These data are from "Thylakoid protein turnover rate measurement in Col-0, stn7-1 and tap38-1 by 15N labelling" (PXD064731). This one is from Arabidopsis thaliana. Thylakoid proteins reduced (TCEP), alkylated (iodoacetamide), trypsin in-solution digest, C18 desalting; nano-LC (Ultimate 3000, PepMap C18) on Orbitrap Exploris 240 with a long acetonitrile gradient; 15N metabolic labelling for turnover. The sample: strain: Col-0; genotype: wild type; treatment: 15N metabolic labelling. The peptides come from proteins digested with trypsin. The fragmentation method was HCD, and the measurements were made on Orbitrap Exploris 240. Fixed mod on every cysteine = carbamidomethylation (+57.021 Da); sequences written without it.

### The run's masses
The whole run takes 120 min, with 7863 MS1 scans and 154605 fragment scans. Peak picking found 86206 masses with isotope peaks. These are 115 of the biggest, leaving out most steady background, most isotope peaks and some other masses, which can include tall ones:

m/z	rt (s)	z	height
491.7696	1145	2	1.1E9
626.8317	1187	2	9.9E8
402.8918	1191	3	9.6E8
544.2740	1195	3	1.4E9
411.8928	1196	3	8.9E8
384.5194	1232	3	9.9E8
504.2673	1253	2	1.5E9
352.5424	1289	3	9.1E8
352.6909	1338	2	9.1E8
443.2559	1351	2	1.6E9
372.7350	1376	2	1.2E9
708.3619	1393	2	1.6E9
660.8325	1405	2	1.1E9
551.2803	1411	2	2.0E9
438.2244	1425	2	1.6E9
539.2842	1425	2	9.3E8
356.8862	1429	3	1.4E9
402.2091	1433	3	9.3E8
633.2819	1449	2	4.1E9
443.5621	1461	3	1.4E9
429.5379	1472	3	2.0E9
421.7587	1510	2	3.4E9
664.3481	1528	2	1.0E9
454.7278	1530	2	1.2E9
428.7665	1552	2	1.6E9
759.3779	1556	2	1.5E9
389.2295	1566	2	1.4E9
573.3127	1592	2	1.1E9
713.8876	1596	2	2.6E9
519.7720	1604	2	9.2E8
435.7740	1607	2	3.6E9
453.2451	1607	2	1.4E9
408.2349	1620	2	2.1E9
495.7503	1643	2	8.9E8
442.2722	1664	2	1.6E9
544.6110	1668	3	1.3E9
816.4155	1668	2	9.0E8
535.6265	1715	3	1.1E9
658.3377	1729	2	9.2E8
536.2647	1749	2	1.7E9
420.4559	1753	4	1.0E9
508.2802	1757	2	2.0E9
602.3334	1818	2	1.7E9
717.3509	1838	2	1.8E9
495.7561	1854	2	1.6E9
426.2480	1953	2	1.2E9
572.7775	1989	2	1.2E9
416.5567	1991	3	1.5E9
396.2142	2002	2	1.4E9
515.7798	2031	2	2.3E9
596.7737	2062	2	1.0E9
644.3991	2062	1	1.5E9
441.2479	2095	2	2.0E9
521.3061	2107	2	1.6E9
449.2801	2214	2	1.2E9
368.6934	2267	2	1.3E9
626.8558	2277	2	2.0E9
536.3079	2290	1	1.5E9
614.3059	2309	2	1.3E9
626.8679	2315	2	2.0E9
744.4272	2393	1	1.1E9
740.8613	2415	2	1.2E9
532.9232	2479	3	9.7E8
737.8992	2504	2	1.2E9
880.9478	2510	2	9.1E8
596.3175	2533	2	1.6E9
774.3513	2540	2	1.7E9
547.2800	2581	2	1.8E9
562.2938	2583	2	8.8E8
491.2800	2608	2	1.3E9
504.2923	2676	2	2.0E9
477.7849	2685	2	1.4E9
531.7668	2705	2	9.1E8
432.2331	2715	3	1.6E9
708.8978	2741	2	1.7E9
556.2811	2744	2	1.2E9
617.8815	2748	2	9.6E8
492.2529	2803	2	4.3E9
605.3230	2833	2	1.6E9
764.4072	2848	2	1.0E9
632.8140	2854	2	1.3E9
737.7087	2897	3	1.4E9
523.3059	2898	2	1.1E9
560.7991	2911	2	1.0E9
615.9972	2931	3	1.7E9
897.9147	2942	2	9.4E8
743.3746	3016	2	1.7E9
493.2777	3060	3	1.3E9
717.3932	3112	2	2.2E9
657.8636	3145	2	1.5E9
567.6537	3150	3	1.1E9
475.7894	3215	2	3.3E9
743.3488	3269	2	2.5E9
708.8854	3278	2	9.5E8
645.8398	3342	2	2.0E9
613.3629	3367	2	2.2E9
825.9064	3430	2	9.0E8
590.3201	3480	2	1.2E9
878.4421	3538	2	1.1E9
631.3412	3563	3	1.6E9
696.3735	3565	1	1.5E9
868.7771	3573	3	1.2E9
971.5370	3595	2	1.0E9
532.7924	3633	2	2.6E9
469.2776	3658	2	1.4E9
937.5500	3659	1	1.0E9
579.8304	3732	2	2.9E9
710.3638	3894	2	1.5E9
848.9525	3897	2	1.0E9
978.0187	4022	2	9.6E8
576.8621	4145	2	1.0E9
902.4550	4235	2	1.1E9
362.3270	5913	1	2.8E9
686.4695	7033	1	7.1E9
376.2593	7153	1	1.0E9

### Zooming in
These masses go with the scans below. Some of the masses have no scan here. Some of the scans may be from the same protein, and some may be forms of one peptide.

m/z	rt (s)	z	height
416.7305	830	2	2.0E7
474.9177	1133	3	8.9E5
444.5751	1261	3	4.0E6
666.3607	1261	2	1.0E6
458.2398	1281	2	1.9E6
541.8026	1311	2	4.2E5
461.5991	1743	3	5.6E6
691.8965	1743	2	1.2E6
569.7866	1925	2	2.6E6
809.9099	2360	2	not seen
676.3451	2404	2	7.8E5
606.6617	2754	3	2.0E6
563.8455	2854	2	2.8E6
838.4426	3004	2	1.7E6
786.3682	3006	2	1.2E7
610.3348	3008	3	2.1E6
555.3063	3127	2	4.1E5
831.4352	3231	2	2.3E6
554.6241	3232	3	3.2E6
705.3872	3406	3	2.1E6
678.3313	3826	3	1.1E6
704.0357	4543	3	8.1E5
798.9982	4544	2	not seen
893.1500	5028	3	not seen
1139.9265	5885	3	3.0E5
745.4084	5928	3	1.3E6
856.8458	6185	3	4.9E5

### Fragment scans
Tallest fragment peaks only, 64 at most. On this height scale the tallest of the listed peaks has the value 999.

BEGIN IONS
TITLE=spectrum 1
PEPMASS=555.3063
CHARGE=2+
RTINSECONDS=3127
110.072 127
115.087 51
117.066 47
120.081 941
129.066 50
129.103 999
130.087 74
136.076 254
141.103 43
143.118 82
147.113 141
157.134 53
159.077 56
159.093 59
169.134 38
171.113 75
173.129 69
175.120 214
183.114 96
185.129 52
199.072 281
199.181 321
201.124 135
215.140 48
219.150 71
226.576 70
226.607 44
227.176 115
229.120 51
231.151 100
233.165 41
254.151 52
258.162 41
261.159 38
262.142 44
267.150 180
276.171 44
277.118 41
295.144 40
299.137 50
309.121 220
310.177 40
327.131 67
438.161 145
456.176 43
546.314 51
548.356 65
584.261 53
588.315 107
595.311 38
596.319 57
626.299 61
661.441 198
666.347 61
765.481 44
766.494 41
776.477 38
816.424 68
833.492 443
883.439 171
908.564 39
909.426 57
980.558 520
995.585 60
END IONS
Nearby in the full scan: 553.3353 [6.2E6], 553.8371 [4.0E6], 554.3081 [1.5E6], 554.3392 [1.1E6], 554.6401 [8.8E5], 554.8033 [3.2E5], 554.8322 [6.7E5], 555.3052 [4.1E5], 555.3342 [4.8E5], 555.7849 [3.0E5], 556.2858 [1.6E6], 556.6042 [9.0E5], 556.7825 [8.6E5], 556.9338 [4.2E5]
Likeliest peptide: LLGSLGGMFSK
How sure: 90%
Source protein: SNAP25 homologous protein SNAP33 (SNAP33, Q9S7P9)
Peaks accounted for: 120.081 is immonium F; 129.103 is y1-18; 130.087 is y1-17; 147.113 is y1; 199.181 is a2; 227.176 is b2; 626.299 is y6; 883.439 is y9

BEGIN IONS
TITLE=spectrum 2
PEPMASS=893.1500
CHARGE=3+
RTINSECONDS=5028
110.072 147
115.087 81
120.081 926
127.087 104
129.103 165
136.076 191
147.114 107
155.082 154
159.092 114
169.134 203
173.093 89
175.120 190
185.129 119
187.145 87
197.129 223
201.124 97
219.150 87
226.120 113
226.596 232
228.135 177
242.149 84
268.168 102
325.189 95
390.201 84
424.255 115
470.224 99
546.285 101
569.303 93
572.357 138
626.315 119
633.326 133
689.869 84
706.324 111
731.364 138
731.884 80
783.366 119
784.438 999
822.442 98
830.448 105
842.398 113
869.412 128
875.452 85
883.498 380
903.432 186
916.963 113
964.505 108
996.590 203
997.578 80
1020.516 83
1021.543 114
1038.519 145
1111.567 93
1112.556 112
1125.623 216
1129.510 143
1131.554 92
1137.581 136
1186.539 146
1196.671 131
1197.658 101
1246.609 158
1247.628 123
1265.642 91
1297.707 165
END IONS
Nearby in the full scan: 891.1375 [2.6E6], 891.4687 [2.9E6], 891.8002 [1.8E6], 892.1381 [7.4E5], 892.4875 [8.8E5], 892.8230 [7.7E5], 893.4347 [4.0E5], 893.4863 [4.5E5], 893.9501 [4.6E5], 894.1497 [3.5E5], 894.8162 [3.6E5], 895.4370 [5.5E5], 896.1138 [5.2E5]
Likeliest peptide: ESPKDGDLPVVQITAELVPDIVGQR isolated at M+2
How sure: 99%
Source protein: K(+) efflux antiporter 1, chloroplastic (KEA1, Q9ZTZ7)
Peaks accounted for: 175.120 is y1; 424.255 is int. PVVQ; 470.224 is b9^2; 569.303 is b11^2; 572.357 is y5; 626.315 is int. PKDGDL; 633.326 is b12^2; 689.869 is b13^2; 731.884 is b14-17^2; 784.438 is y7; 842.398 is b8; 883.498 is y8; 996.590 is y9; 1020.516 is b10-18; 1038.519 is b10; 1125.623 is y10; 1137.581 is b11; 1196.671 is y11; 1247.628 is b12-18; 1265.642 is b12; 1297.707 is y12

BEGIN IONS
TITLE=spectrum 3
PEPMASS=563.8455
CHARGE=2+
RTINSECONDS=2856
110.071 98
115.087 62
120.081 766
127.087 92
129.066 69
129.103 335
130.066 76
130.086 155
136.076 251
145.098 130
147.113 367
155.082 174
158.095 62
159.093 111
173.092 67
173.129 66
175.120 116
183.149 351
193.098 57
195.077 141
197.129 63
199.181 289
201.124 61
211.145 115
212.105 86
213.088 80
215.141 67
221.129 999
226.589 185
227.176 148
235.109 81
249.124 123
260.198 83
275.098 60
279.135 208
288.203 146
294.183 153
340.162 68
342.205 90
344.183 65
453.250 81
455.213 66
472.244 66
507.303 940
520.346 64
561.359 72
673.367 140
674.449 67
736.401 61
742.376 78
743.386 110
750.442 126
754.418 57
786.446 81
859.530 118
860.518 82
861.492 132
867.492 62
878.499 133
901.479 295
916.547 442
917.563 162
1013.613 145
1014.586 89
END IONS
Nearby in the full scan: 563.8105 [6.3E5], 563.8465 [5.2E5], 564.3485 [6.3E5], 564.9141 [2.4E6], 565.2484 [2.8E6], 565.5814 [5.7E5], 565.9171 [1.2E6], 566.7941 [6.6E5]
Likeliest peptide: IPGGGAISTLLK
How sure: 99%
Source protein: Prohibitin-1, mitochondrial (PHB1, O49460)
Peaks accounted for: 129.103 is y1-18; 130.086 is y1-17; 147.113 is y1; 183.149 is a2; 211.145 is b2; 212.105 is int. PGG; 260.198 is y2; 340.162 is int. PGGGA; 453.250 is b6; 507.303 is y11^2; 561.359 is y5; 674.449 is y6; 736.401 is b9-18; 754.418 is b9; 859.530 is y9; 867.492 is b10; 916.547 is y10; 1013.613 is y11

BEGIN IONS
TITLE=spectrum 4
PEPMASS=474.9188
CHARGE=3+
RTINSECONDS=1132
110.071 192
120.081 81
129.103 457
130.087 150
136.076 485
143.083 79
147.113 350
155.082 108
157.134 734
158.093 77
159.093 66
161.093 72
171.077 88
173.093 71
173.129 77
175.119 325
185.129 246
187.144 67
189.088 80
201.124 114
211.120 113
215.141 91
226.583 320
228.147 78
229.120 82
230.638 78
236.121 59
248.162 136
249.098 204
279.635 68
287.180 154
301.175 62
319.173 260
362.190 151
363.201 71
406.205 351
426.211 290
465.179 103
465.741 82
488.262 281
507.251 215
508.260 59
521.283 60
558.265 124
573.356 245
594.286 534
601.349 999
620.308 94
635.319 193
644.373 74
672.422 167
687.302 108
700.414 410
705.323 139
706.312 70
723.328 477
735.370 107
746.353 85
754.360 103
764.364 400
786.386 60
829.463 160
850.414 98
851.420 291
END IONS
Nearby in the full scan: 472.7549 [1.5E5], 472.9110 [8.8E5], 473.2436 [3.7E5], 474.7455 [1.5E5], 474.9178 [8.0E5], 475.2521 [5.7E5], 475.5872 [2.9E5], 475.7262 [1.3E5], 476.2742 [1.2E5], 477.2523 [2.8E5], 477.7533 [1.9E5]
Likeliest peptide: ARPYLVESTSGSR
How sure: 99%
Source protein: Prohibitin-1, mitochondrial (PHB1, O49460)
Peaks accounted for: 136.076 is immonium Y; 158.093 is y1-17; 161.093 is int. ST-28; 171.077 is int. ST-18; 175.119 is y1; 189.088 is int. ST; 201.124 is int. VE-28; 211.120 is b2-17; 228.147 is b2; 229.120 is int. VE; 236.121 is b4-17^2; 301.175 is b5^2; 319.173 is y3; 406.205 is y4; 488.262 is b4; 507.251 is y5; 573.356 is a5; 594.286 is y6; 601.349 is b5; 672.422 is a6; 700.414 is b6; 705.323 is y7-18; 723.328 is y7; 829.463 is b7

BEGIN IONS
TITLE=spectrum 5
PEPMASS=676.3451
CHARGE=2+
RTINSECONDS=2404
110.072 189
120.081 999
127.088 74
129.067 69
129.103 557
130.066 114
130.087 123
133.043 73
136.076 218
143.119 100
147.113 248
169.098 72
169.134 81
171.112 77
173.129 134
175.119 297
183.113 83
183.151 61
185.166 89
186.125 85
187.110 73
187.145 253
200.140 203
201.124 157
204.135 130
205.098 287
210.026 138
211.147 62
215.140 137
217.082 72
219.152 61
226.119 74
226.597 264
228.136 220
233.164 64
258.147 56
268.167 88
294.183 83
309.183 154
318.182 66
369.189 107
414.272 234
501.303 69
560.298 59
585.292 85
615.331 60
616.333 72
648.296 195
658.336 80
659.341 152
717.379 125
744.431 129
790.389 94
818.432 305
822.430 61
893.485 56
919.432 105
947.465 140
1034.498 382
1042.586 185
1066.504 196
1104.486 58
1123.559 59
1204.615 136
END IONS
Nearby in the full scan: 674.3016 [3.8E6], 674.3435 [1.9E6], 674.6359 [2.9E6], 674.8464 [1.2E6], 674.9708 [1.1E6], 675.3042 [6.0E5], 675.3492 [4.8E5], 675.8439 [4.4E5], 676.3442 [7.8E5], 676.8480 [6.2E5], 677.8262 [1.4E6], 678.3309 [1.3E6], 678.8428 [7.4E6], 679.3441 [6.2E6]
Likeliest peptide: FGLSETTDSPLGK
How sure: 99%
Source protein: 5'-methylthioadenosine nucleosidase (MTN1, Q9T0I8)
Peaks accounted for: 120.081 is immonium F; 129.103 is y1-18; 130.087 is y1-17; 147.113 is y1; 186.125 is y2-18; 187.110 is y2-17; 204.135 is y2; 205.098 is b2; 258.147 is int. GLS; 268.167 is int. PLG; 318.182 is b3; 414.272 is y4; 501.303 is y5; 616.333 is y6; 717.379 is y7; 818.432 is y8; 947.465 is y9; 1034.498 is y10; 1204.615 is y12

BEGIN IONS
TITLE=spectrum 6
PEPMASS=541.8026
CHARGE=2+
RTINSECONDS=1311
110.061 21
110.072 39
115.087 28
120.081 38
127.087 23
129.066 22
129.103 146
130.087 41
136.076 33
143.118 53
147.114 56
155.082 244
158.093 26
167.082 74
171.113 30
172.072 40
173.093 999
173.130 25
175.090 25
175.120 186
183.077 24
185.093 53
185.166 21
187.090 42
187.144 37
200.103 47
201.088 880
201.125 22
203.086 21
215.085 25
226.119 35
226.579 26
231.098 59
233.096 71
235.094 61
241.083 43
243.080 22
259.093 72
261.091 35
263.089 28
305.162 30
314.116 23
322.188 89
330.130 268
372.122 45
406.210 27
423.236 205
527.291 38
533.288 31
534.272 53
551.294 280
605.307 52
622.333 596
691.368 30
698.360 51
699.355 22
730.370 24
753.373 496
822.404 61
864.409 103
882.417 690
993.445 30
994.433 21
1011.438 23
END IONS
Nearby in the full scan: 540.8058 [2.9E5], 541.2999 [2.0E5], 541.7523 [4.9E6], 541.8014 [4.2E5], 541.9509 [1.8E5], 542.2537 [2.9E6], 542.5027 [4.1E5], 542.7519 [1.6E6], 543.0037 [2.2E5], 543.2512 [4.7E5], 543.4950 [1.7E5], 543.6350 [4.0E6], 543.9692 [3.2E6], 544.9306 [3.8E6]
Likeliest peptide: AVTIGNPPSAR
How sure: 55%
Source protein: F25I16.5 protein (At1g18610, Q9FZ82), if the peptide is right
Peaks accounted for: 143.118 is a2; 158.093 is y1-17; 171.113 is b2; 175.120 is y1; 527.291 is y5; 533.288 is precursor-17^2; 698.360 is y7

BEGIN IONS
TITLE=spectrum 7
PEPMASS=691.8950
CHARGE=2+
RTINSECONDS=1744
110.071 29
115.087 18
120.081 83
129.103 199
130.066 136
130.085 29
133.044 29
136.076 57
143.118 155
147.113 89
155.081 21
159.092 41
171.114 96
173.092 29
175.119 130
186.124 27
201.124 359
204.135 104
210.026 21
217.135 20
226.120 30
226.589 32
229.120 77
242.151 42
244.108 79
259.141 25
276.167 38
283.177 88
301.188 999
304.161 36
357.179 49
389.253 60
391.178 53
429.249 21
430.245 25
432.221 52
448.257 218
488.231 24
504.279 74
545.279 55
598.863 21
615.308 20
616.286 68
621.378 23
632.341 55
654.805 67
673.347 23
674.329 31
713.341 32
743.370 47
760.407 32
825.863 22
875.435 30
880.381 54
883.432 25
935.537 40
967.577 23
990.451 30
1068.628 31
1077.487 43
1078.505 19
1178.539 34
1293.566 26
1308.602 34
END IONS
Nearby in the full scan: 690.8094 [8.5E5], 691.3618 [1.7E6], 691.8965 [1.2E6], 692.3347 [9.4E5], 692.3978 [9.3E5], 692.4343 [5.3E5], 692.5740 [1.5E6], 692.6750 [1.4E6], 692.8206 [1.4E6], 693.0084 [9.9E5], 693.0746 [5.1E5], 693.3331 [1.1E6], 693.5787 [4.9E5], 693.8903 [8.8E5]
Likeliest peptide: ADKTGIVHIPFGK
How sure: 85%
Source protein: Large ribosomal subunit protein uL1c (RPL1, Q9LY66)
Peaks accounted for: 110.071 is immonium H; 120.081 is immonium F; 129.103 is y1-18; 130.085 is y1-17; 147.113 is y1; 186.124 is y2-18; 204.135 is y2; 430.245 is y4-18; 448.257 is y4; 598.863 is y11^2; 935.537 is b9; 967.577 is y9; 1068.628 is y10

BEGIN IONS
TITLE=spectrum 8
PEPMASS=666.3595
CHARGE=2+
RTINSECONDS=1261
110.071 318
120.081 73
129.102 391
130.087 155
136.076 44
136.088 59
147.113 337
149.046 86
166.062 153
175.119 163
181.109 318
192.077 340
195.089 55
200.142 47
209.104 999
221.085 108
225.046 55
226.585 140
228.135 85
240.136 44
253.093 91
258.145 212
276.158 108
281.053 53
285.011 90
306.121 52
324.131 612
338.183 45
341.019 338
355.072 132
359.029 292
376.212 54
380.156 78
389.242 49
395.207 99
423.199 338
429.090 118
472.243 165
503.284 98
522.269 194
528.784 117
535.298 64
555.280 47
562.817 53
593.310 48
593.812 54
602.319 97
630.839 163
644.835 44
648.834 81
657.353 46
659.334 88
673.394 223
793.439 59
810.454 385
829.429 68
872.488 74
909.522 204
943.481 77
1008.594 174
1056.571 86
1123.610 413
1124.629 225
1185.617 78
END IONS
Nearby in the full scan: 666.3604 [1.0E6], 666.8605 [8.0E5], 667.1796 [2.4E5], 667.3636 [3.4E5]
Likeliest peptide: AHDVVHGLNLEK
How sure: 99%
Source protein: K(+) efflux antiporter 1, chloroplastic (KEA1, Q9ZTZ7)
Peaks accounted for: 110.071 is immonium H; 129.102 is y1-18; 130.087 is y1-17; 147.113 is y1; 181.109 is a2; 195.089 is int. HG; 200.142 is int. LN-28; 209.104 is b2; 228.135 is int. LN; 253.093 is int. HD; 258.145 is y2-18; 276.158 is y2; 306.121 is b3-18; 324.131 is b3; 389.242 is y3; 395.207 is a4; 423.199 is b4; 472.243 is b9^2; 503.284 is y4; 522.269 is b5; 528.784 is b10^2; 593.310 is b11^2; 593.812 is b11^2 iso1; 630.839 is y11^2; 657.353 is precursor-18^2; 659.334 is b6; 673.394 is y6; 810.454 is y7; 829.429 is b8; 909.522 is y8; 943.481 is b9; 1008.594 is y9; 1056.571 is b10; 1123.610 is y10; 1185.617 is b11

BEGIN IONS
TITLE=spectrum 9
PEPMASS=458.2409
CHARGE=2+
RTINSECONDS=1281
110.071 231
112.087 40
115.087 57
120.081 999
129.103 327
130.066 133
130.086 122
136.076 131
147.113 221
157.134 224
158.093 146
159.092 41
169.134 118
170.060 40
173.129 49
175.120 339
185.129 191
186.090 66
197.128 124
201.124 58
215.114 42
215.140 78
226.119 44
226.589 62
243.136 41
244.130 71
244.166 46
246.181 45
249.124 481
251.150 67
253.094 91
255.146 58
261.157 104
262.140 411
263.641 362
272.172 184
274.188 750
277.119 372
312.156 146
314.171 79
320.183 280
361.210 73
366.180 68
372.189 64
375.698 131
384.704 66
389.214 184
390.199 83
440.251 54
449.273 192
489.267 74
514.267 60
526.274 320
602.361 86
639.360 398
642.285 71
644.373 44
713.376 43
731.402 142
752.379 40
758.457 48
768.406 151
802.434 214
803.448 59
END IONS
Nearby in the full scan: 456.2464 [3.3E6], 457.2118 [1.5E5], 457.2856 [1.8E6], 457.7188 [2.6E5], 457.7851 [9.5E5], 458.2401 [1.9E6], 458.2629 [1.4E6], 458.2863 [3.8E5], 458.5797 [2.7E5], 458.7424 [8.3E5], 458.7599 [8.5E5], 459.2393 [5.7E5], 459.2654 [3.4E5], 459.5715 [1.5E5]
Likeliest peptide: FELHDVR
How sure: 99%
Source protein: K(+) efflux antiporter 1, chloroplastic (KEA1, Q9ZTZ7)
Peaks accounted for: 110.071 is immonium H; 112.087 is immonium R-17; 120.081 is immonium F; 158.093 is y1-17; 175.120 is y1; 215.140 is int. EL-28; 243.136 is int. EL; 249.124 is a2; 251.150 is int. LH; 253.094 is int. HD; 263.641 is y4^2; 274.188 is y2; 277.119 is b2; 320.183 is y5^2; 366.180 is int. LHD; 372.189 is b3-18; 375.698 is y6-18^2; 384.704 is y6^2; 389.214 is y3; 390.199 is b3; 526.274 is y4; 639.360 is y5; 642.285 is b5; 768.406 is y6

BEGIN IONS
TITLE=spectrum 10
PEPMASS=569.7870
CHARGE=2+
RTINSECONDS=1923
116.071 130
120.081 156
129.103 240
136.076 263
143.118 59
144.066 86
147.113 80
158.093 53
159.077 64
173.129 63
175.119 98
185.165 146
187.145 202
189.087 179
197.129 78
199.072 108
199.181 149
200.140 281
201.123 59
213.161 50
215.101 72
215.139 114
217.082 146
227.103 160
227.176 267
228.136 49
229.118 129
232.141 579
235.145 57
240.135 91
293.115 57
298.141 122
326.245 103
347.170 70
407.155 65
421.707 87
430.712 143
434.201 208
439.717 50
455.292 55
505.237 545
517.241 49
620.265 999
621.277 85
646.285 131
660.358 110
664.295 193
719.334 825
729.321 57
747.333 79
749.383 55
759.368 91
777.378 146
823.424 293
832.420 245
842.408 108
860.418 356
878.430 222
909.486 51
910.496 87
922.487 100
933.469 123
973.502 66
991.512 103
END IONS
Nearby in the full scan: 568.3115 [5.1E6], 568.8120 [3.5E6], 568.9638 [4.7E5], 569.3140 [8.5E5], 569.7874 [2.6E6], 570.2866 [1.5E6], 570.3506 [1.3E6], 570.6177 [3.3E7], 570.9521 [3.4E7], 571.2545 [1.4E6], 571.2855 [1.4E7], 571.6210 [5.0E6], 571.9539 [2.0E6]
Likeliest peptide: DTVYEEALAK
How sure: 90%
Source protein: K(+) efflux antiporter 1, chloroplastic (KEA1, Q9ZTZ7)
Peaks accounted for: 129.103 is y1-18; 136.076 is immonium Y; 147.113 is y1; 189.087 is a2; 199.072 is b2-18; 200.140 is y2-18; 201.123 is y2-17; 217.082 is b2; 298.141 is b3-18; 660.358 is y6; 823.424 is y7; 922.487 is y8

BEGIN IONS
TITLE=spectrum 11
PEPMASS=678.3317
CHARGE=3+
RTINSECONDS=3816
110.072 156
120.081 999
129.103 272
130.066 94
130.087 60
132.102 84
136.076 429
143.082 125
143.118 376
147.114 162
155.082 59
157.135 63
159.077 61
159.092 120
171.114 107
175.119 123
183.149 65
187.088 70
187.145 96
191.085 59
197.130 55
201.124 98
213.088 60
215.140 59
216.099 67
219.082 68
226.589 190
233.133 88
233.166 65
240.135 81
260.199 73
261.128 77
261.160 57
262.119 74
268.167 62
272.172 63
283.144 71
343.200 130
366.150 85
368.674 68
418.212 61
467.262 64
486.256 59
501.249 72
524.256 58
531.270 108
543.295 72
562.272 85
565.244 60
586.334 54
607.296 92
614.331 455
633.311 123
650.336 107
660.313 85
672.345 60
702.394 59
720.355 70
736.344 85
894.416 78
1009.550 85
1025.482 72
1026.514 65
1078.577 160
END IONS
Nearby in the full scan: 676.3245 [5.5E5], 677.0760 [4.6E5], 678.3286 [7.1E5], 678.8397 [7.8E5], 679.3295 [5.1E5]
Likeliest peptide: GGFMEFDKLIASPDM[Oxidation]MVK isolated at M+1
How sure: 35%
Lower-ranked matches: GGFMEFDKLIASPDMM[Oxidation]VK isolated at M+1, 30%
Localization is not certain.
Source protein: Large ribosomal subunit protein uL1c (RPL1, Q9LY66), if the peptide is right
Peaks accounted for, taking the likeliest candidate: 120.081 is immonium F; 129.103 is y1-18; 130.087 is y1-17; 147.114 is y1; 262.119 is b3; 368.674 is y6^2; 524.256 is y4; 672.345 is y6-64; 736.344 is y6; 894.416 is y8; 1025.482 is b9

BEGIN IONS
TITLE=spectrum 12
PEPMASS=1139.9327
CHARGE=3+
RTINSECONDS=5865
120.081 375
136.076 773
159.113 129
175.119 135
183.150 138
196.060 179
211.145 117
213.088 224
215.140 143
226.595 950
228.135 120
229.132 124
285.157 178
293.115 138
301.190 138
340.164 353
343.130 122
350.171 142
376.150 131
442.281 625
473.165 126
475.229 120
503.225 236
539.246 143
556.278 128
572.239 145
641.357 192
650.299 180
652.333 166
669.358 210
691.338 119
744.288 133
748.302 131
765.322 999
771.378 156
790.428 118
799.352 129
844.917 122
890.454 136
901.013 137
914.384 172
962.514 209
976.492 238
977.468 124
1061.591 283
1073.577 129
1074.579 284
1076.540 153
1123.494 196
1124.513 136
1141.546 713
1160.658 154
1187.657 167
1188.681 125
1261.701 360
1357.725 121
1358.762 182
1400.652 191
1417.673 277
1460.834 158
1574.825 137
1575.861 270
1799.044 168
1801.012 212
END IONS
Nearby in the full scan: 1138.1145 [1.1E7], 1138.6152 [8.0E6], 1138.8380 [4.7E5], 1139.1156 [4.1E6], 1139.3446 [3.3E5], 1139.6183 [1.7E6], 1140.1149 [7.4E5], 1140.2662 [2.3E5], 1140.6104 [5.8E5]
Likeliest peptide: AVTDLVDGDKPTAEEFLQNLTVVTAALEGTATK
How sure: 90%
Source protein: 5'-methylthioadenosine nucleosidase (MTN1, Q9T0I8)
Peaks accounted for: 120.081 is immonium F; 301.190 is y3-18; 556.278 is b11^2; 771.378 is b8; 790.428 is y8; 844.917 is b16^2; 962.514 is y10; 1061.591 is y11; 1160.658 is y12; 1261.701 is y13

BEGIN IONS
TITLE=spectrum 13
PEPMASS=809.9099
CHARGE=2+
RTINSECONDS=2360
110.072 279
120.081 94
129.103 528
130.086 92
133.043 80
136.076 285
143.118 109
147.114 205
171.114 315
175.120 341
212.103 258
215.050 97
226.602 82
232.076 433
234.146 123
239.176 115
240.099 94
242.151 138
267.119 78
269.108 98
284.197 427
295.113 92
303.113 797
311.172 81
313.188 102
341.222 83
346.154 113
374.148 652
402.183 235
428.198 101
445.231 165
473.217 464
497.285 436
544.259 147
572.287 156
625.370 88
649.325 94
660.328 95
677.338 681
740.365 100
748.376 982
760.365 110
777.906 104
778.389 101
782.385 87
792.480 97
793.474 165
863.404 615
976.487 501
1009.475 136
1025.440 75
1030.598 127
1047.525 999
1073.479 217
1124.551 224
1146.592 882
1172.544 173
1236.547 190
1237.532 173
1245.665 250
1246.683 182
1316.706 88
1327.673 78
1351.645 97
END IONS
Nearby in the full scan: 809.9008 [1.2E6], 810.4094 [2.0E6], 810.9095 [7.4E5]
Likeliest peptide: ACAAVVALDAPGANYR
How sure: 99%
Source protein: K(+) efflux antiporter 1, chloroplastic (KEA1, Q9ZTZ7)
Peaks accounted for: 133.043 is immonium C(cam); 136.076 is immonium Y; 143.118 is int. AV-28; 171.114 is int. AV; 175.120 is y1; 232.076 is b2; 242.151 is int. AAV; 284.197 is int. VAL; 303.113 is b3; 341.222 is int. AAVV; 346.154 is a4; 374.148 is b4; 402.183 is int. CAAV; 473.217 is b5; 572.287 is b6; 677.338 is y6; 748.376 is y7; 863.404 is y8; 976.487 is y9; 1047.525 is y10; 1146.592 is y11; 1245.665 is y12; 1316.706 is y13

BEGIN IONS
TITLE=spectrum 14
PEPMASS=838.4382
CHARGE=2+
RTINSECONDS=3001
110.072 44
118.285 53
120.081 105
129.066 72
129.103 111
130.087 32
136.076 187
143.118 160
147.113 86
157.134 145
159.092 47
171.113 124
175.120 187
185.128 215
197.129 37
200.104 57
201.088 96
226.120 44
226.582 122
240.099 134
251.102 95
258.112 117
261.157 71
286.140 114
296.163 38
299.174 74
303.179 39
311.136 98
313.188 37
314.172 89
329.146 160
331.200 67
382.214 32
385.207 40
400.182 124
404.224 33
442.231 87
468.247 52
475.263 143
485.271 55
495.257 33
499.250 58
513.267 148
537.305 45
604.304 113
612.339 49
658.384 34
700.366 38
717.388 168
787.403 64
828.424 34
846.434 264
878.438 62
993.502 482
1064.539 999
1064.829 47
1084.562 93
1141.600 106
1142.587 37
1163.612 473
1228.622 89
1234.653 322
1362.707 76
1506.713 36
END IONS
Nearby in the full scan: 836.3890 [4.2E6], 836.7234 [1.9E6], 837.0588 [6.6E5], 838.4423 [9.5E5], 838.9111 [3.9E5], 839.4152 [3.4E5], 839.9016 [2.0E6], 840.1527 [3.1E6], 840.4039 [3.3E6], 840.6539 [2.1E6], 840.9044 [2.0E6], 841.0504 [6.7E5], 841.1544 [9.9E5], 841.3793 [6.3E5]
Likeliest peptide: LAEQAVAFELEATQR
How sure: 99%
Source protein: K(+) efflux antiporter 1, chloroplastic (KEA1, Q9ZTZ7) (or a close relative)
Peaks accounted for: 120.081 is immonium F; 157.134 is a2; 175.120 is y1; 185.128 is b2; 200.104 is int. QA; 201.088 is int. AE; 296.163 is b3-18; 299.174 is int. QAV; 303.179 is y2; 311.136 is int. AEQ-18; 314.172 is b3; 329.146 is int. AEQ; 400.182 is int. AEQA; 404.224 is y3; 442.231 is b4; 475.263 is y4; 485.271 is a5; 495.257 is b5-18; 513.267 is b5; 604.304 is y5; 612.339 is b6; 700.366 is y6-17; 717.388 is y6; 828.424 is y7-18; 846.434 is y7; 993.502 is y8; 1064.539 is y9; 1163.612 is y10; 1234.653 is y11; 1362.707 is y12
Another precursor seems to contribute: AVDYSGPSLSYYINK/2 at m/z 838.92, with 147.113 is y1; 171.113 is b2; 261.157 is y2; 286.140 is b3; 537.305 is y4; 787.403 is y6; 1084.562 is y9; 1228.622 is y11; 1506.713 is y13

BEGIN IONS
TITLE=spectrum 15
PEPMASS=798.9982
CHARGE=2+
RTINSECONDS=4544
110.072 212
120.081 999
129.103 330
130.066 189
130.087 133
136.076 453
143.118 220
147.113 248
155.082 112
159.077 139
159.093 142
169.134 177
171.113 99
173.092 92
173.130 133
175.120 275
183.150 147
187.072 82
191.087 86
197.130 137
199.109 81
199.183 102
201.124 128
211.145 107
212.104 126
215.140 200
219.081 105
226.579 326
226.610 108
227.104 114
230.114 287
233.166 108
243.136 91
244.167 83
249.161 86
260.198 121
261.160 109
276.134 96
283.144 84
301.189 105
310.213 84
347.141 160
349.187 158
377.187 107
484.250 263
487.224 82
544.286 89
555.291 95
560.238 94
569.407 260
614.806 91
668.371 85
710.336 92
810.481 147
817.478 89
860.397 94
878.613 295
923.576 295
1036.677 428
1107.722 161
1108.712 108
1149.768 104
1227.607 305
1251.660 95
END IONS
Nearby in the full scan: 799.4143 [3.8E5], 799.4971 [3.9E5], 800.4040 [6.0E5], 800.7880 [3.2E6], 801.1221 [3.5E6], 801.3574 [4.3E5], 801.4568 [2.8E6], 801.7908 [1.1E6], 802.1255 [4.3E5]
Likeliest peptide: TGAFLAGTPVLPVILK
How sure: 99%
Source protein: Lysophospholipid acyltransferase LPEAT1 (LPEAT1, Q8L7R3)
Peaks accounted for: 120.081 is immonium F; 129.103 is y1-18; 130.087 is y1-17; 147.113 is y1; 159.077 is b2; 212.104 is b3-18; 230.114 is b3; 260.198 is y2; 276.134 is int. GAF; 310.213 is int. PVL; 349.187 is a4; 377.187 is b4; 569.407 is y5; 878.613 is y8; 1036.677 is y10; 1107.722 is y11

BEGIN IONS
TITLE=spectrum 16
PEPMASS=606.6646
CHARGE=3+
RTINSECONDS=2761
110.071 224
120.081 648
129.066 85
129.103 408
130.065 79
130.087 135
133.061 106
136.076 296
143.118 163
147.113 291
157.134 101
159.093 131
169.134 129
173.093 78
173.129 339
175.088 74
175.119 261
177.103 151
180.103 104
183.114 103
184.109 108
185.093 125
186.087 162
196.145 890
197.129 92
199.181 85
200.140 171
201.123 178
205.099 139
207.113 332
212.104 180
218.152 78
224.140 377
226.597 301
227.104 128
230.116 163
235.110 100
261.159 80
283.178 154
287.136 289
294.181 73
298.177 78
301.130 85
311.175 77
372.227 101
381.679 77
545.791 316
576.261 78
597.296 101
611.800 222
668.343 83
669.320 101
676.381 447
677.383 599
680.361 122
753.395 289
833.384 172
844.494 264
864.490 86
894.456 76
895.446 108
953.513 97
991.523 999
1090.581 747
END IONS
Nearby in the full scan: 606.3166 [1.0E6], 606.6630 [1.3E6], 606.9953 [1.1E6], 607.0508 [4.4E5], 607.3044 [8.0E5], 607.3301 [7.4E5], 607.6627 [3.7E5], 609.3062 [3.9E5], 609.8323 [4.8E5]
Likeliest peptide: AGTVTANIPQ[Deamidated]AIEEFKK
How sure: 80%
Source protein: Large ribosomal subunit protein uL1c (RPL1, Q9LY66), if the peptide is right
Peaks accounted for: 120.081 is immonium F; 129.066 is b2; 129.103 is y1-18; 130.087 is y1-17; 147.113 is y1; 212.104 is b3-18; 230.116 is b3; 287.136 is int. TAN; 311.175 is b4-18; 545.791 is y9^2; 597.296 is b7-18; 680.361 is y5; 864.490 is y7; 1090.581 is y9

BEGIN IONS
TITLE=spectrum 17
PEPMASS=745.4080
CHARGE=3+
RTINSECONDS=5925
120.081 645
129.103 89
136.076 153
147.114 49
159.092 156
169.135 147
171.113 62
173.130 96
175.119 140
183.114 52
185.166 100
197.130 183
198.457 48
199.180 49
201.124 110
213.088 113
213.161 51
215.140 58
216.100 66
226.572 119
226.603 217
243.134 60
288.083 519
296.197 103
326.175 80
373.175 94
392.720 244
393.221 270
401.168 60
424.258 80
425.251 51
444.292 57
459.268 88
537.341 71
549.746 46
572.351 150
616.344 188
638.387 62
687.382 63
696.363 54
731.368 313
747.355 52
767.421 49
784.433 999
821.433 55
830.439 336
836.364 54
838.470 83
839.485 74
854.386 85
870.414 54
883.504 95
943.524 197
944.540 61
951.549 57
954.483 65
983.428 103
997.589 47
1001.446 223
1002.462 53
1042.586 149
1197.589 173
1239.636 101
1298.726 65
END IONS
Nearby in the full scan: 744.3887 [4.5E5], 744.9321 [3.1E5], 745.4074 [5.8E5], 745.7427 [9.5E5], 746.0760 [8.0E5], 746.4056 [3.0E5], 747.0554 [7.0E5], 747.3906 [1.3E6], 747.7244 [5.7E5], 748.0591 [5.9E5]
Likeliest peptide: DGDLPVVQITAELVPDIVGQR
How sure: 90%
Source protein: K(+) efflux antiporter 1, chloroplastic (KEA1, Q9ZTZ7)
Peaks accounted for: 175.119 is y1; 288.083 is b3; 296.197 is int. PVV; 373.175 is a4; 392.720 is y7^2; 401.168 is b4; 424.258 is int. PVVQ; 459.268 is y4; 537.341 is int. PVVQI; 572.351 is y5; 638.387 is int. PVVQIT; 687.382 is y6; 696.363 is b7; 784.433 is y7; 883.504 is y8

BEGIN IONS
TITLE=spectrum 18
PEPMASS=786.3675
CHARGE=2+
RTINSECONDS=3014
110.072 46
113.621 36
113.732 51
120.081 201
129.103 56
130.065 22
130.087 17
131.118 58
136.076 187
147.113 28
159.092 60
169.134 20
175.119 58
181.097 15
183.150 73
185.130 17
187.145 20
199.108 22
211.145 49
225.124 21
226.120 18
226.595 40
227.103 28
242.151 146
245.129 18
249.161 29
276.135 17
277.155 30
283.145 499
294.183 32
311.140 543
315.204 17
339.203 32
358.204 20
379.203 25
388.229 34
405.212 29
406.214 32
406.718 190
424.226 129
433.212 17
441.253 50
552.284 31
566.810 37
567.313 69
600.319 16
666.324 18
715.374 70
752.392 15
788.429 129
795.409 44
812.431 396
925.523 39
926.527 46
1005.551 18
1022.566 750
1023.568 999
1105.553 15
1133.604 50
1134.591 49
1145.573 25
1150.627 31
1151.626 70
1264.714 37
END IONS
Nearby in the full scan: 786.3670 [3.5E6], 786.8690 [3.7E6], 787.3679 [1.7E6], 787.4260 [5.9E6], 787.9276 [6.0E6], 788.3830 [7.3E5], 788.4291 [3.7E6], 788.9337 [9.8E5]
Likeliest peptide: unidentified

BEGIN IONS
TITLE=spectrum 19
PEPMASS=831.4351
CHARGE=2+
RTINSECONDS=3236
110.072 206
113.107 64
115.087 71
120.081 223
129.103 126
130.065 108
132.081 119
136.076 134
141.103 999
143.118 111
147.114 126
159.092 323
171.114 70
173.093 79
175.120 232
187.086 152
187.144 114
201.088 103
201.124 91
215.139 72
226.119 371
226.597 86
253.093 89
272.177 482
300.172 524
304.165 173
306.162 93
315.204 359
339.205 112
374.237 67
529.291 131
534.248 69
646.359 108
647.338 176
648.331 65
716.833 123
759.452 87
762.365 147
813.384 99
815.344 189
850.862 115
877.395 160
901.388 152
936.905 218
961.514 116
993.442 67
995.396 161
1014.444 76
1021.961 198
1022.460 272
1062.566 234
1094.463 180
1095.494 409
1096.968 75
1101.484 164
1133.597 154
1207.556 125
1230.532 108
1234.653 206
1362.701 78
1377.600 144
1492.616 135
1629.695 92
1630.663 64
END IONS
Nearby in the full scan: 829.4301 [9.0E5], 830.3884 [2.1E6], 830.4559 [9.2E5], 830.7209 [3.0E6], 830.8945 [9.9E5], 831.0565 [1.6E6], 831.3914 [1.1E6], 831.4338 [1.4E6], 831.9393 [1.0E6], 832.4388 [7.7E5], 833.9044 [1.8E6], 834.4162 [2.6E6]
Likeliest peptide: EAVQTATMALSLAEAR
How sure: 90%
Source protein: K(+) efflux antiporter 1, chloroplastic (KEA1, Q9ZTZ7)
Peaks accounted for: 173.093 is a2; 175.120 is y1; 201.088 is b2; 646.359 is y6; 961.514 is y9; 1062.566 is y10; 1133.597 is y11; 1234.653 is y12; 1362.701 is y13

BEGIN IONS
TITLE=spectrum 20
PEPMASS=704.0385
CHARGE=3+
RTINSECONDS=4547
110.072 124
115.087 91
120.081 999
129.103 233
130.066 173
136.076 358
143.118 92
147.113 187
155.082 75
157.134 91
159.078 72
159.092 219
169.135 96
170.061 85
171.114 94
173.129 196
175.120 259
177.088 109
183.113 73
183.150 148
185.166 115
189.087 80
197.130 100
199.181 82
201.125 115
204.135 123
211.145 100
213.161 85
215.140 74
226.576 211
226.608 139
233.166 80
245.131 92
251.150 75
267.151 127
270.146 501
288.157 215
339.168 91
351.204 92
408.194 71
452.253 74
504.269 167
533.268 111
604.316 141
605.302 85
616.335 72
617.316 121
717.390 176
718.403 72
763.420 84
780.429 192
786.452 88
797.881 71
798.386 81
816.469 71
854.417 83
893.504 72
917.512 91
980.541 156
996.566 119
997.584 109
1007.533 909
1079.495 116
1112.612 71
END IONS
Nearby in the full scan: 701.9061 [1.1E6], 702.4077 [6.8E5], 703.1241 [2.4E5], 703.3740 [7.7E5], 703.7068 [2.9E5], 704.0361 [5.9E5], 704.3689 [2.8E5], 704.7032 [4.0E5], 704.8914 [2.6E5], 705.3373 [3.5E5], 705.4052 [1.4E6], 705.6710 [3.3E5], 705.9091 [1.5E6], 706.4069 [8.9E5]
Likeliest peptide: AANFNVALDDVSITNLTFGK
How sure: 90%
Source protein: Prohibitin-1, mitochondrial (PHB1, O49460)
Peaks accounted for: 115.087 is a2; 120.081 is immonium F; 129.103 is y1-18; 147.113 is y1; 204.135 is y2; 351.204 is y3; 452.253 is y4; 780.429 is y7; 893.504 is y8; 980.541 is y9

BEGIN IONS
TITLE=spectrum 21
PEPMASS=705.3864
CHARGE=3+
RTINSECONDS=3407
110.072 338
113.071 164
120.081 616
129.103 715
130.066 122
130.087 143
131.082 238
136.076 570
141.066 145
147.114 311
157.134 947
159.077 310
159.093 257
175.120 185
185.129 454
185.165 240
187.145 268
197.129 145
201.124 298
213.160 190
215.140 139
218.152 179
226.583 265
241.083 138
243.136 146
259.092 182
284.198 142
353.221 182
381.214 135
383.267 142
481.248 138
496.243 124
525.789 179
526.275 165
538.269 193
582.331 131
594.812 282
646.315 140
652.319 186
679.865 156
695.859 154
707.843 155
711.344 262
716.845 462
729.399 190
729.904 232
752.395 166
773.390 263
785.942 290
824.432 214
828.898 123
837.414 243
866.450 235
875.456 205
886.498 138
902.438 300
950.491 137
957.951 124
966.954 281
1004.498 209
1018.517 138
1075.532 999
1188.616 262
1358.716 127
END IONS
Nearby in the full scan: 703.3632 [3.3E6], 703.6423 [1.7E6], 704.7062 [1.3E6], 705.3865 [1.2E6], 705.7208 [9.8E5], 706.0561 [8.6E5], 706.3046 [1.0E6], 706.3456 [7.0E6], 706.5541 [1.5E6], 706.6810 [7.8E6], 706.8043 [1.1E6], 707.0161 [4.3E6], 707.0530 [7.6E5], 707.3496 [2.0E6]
Likeliest peptide: GTGQTVIVAVLAQ[Deamidated]GEKVDEAK
How sure: 99%
Source protein: Large ribosomal subunit protein uL1c (RPL1, Q9LY66)
Peaks accounted for: 129.103 is y1-18; 130.087 is y1-17; 131.082 is a2; 141.066 is b2-18; 147.114 is y1; 159.077 is b2; 201.124 is y2-17; 218.152 is y2; 284.198 is int. IVA; 383.267 is int. VIVA; 538.269 is y10^2; 594.812 is y11^2; 679.865 is y13^2; 729.399 is y14^2; 729.904 is y14^2 iso1; 785.942 is y15^2; 875.456 is y8; 1004.498 is y9; 1075.532 is y10; 1188.616 is y11; 1358.716 is y13

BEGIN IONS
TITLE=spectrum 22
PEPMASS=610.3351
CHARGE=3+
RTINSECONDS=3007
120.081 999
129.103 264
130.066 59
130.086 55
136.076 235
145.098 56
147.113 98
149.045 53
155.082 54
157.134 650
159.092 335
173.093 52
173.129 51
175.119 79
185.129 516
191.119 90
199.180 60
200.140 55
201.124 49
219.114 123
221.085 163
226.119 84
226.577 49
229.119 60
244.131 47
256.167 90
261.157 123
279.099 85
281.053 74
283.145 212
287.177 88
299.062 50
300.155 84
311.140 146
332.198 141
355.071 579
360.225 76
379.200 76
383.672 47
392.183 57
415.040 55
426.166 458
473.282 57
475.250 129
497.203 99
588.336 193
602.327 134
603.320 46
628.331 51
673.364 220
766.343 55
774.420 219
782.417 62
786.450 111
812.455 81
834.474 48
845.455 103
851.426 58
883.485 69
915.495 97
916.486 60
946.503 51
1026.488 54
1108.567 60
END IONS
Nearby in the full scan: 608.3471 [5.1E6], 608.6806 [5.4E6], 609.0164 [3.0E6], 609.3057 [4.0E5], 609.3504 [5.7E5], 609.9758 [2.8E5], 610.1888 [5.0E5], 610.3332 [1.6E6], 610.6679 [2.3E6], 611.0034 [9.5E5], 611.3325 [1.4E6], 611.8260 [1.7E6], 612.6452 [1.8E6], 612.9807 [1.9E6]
Likeliest peptide: AIALKDEAATAWLDVNK
How sure: 99%
Source protein: K(+) efflux antiporter 1, chloroplastic (KEA1, Q9ZTZ7)
Peaks accounted for: 129.103 is y1-18; 130.086 is y1-17; 147.113 is y1; 157.134 is a2; 159.092 is immonium W; 185.129 is b2; 244.131 is y2-17; 256.167 is b3; 261.157 is y2; 360.225 is y3; 379.200 is y6-17^2; 475.250 is y4; 588.336 is y5; 774.420 is y6; 812.455 is b8; 845.455 is y7; 883.485 is b9; 946.503 is y8

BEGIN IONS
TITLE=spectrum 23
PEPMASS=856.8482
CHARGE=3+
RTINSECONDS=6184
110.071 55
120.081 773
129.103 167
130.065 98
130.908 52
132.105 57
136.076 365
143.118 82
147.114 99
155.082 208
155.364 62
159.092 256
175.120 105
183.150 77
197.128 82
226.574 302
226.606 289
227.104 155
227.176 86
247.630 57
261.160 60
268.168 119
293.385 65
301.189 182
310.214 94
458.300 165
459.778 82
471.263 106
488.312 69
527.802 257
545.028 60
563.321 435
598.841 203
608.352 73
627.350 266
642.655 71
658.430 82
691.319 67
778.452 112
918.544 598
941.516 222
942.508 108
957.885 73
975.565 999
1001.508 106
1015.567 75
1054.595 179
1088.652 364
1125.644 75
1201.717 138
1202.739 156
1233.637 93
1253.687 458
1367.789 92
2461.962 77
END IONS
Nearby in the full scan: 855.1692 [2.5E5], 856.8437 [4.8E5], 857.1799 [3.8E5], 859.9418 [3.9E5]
Likeliest peptide: IPGGSPVLGYLAAGILIGPYGLSIIR isolated at M+1
How sure: 95%
Source protein: K(+) efflux antiporter 1, chloroplastic (KEA1, Q9ZTZ7) (or a close relative)
Peaks accounted for: 136.076 is immonium Y; 155.082 is int. PG; 175.120 is y1; 183.150 is a2; 197.128 is int. PV; 227.176 is int. IL; 268.168 is b3; 310.214 is int. PVL; 459.778 is y8^2; 608.352 is b7; 658.430 is y6; 778.452 is b9; 918.544 is y8; 941.516 is b10; 975.565 is y9; 1054.595 is b11; 1088.652 is y10; 1125.644 is b12; 1201.717 is y11; 1253.687 is b14

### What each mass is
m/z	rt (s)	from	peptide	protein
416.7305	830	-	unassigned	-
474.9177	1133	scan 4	ARPYLVESTSGSR	PHB1
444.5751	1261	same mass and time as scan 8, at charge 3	AHDVVHGLNLEK	KEA1
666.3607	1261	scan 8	AHDVVHGLNLEK	KEA1
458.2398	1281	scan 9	FELHDVR	KEA1
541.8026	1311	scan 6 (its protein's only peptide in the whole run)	AVTIGNPPSAR (uncertain)	F25I16.5 protein (Q9FZ82), if the peptide is right (rests on one peptide)
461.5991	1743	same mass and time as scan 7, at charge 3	ADKTGIVHIPFGK	RPL1
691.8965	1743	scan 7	ADKTGIVHIPFGK	RPL1
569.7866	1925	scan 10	DTVYEEALAK	KEA1
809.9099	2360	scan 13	ACAAVVALDAPGANYR	KEA1
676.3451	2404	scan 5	FGLSETTDSPLGK	MTN1
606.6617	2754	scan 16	AGTVTANIPQ[Deamidated]AIEEFKK (uncertain)	RPL1, if the peptide is right
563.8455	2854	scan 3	IPGGGAISTLLK	PHB1
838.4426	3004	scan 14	LAEQAVAFELEATQR	KEA1 (or a close relative)
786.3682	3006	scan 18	unassigned	-
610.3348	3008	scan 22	AIALKDEAATAWLDVNK	KEA1
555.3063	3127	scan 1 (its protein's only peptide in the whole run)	LLGSLGGMFSK	SNAP33 (rests on one peptide)
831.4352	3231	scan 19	EAVQTATMALSLAEAR	KEA1
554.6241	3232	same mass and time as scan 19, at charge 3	EAVQTATMALSLAEAR	KEA1
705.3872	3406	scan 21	GTGQTVIVAVLAQ[Deamidated]GEKVDEAK	RPL1
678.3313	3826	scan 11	GGFMEFDKLIASPDM[Oxidation]MVK isolated at M+1 (only a guess)	RPL1, if the peptide is right
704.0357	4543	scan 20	AANFNVALDDVSITNLTFGK	PHB1
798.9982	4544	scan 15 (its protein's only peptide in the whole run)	TGAFLAGTPVLPVILK	LPEAT1 (rests on one peptide)
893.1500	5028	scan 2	ESPKDGDLPVVQITAELVPDIVGQR isolated at M+2	KEA1
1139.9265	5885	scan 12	AVTDLVDGDKPTAEEFLQNLTVVTAALEGTATK	MTN1
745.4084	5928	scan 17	DGDLPVVQITAELVPDIVGQR	KEA1
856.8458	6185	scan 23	IPGGSPVLGYLAAGILIGPYGLSIIR isolated at M+1	KEA1 (or a close relative)

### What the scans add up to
- Scans 2, 8, 9, 10, 13, 14, 17, 19, 22 and 23: 10 peptides of K(+) efflux antiporter 1, chloroplastic (KEA1, Q9ZTZ7). These scans cover residues 176-192, 199-224, 322-336, 391-415, 609-634, 976-982, 1060-1075 and 1093-1104 of its 1193 residues. 2 of the peptides could also come from a close relative.
- Scans 3, 4 and 20: 3 peptides of Prohibitin-1, mitochondrial (PHB1, O49460). These scans cover residues 9-20, 80-92 and 167-186 of its 288 residues.
- Scans 5 and 12: 2 peptides of 5'-methylthioadenosine nucleosidase (MTN1, Q9T0I8). These scans cover residues 46-58 and 222-254 of its 267 residues.
- Scans 7 and 21: 2 peptides of Large ribosomal subunit protein uL1c (RPL1, Q9LY66). These scans cover residues 176-196 and 273-285 of its 346 residues. Scans 11 and 16 may belong here too.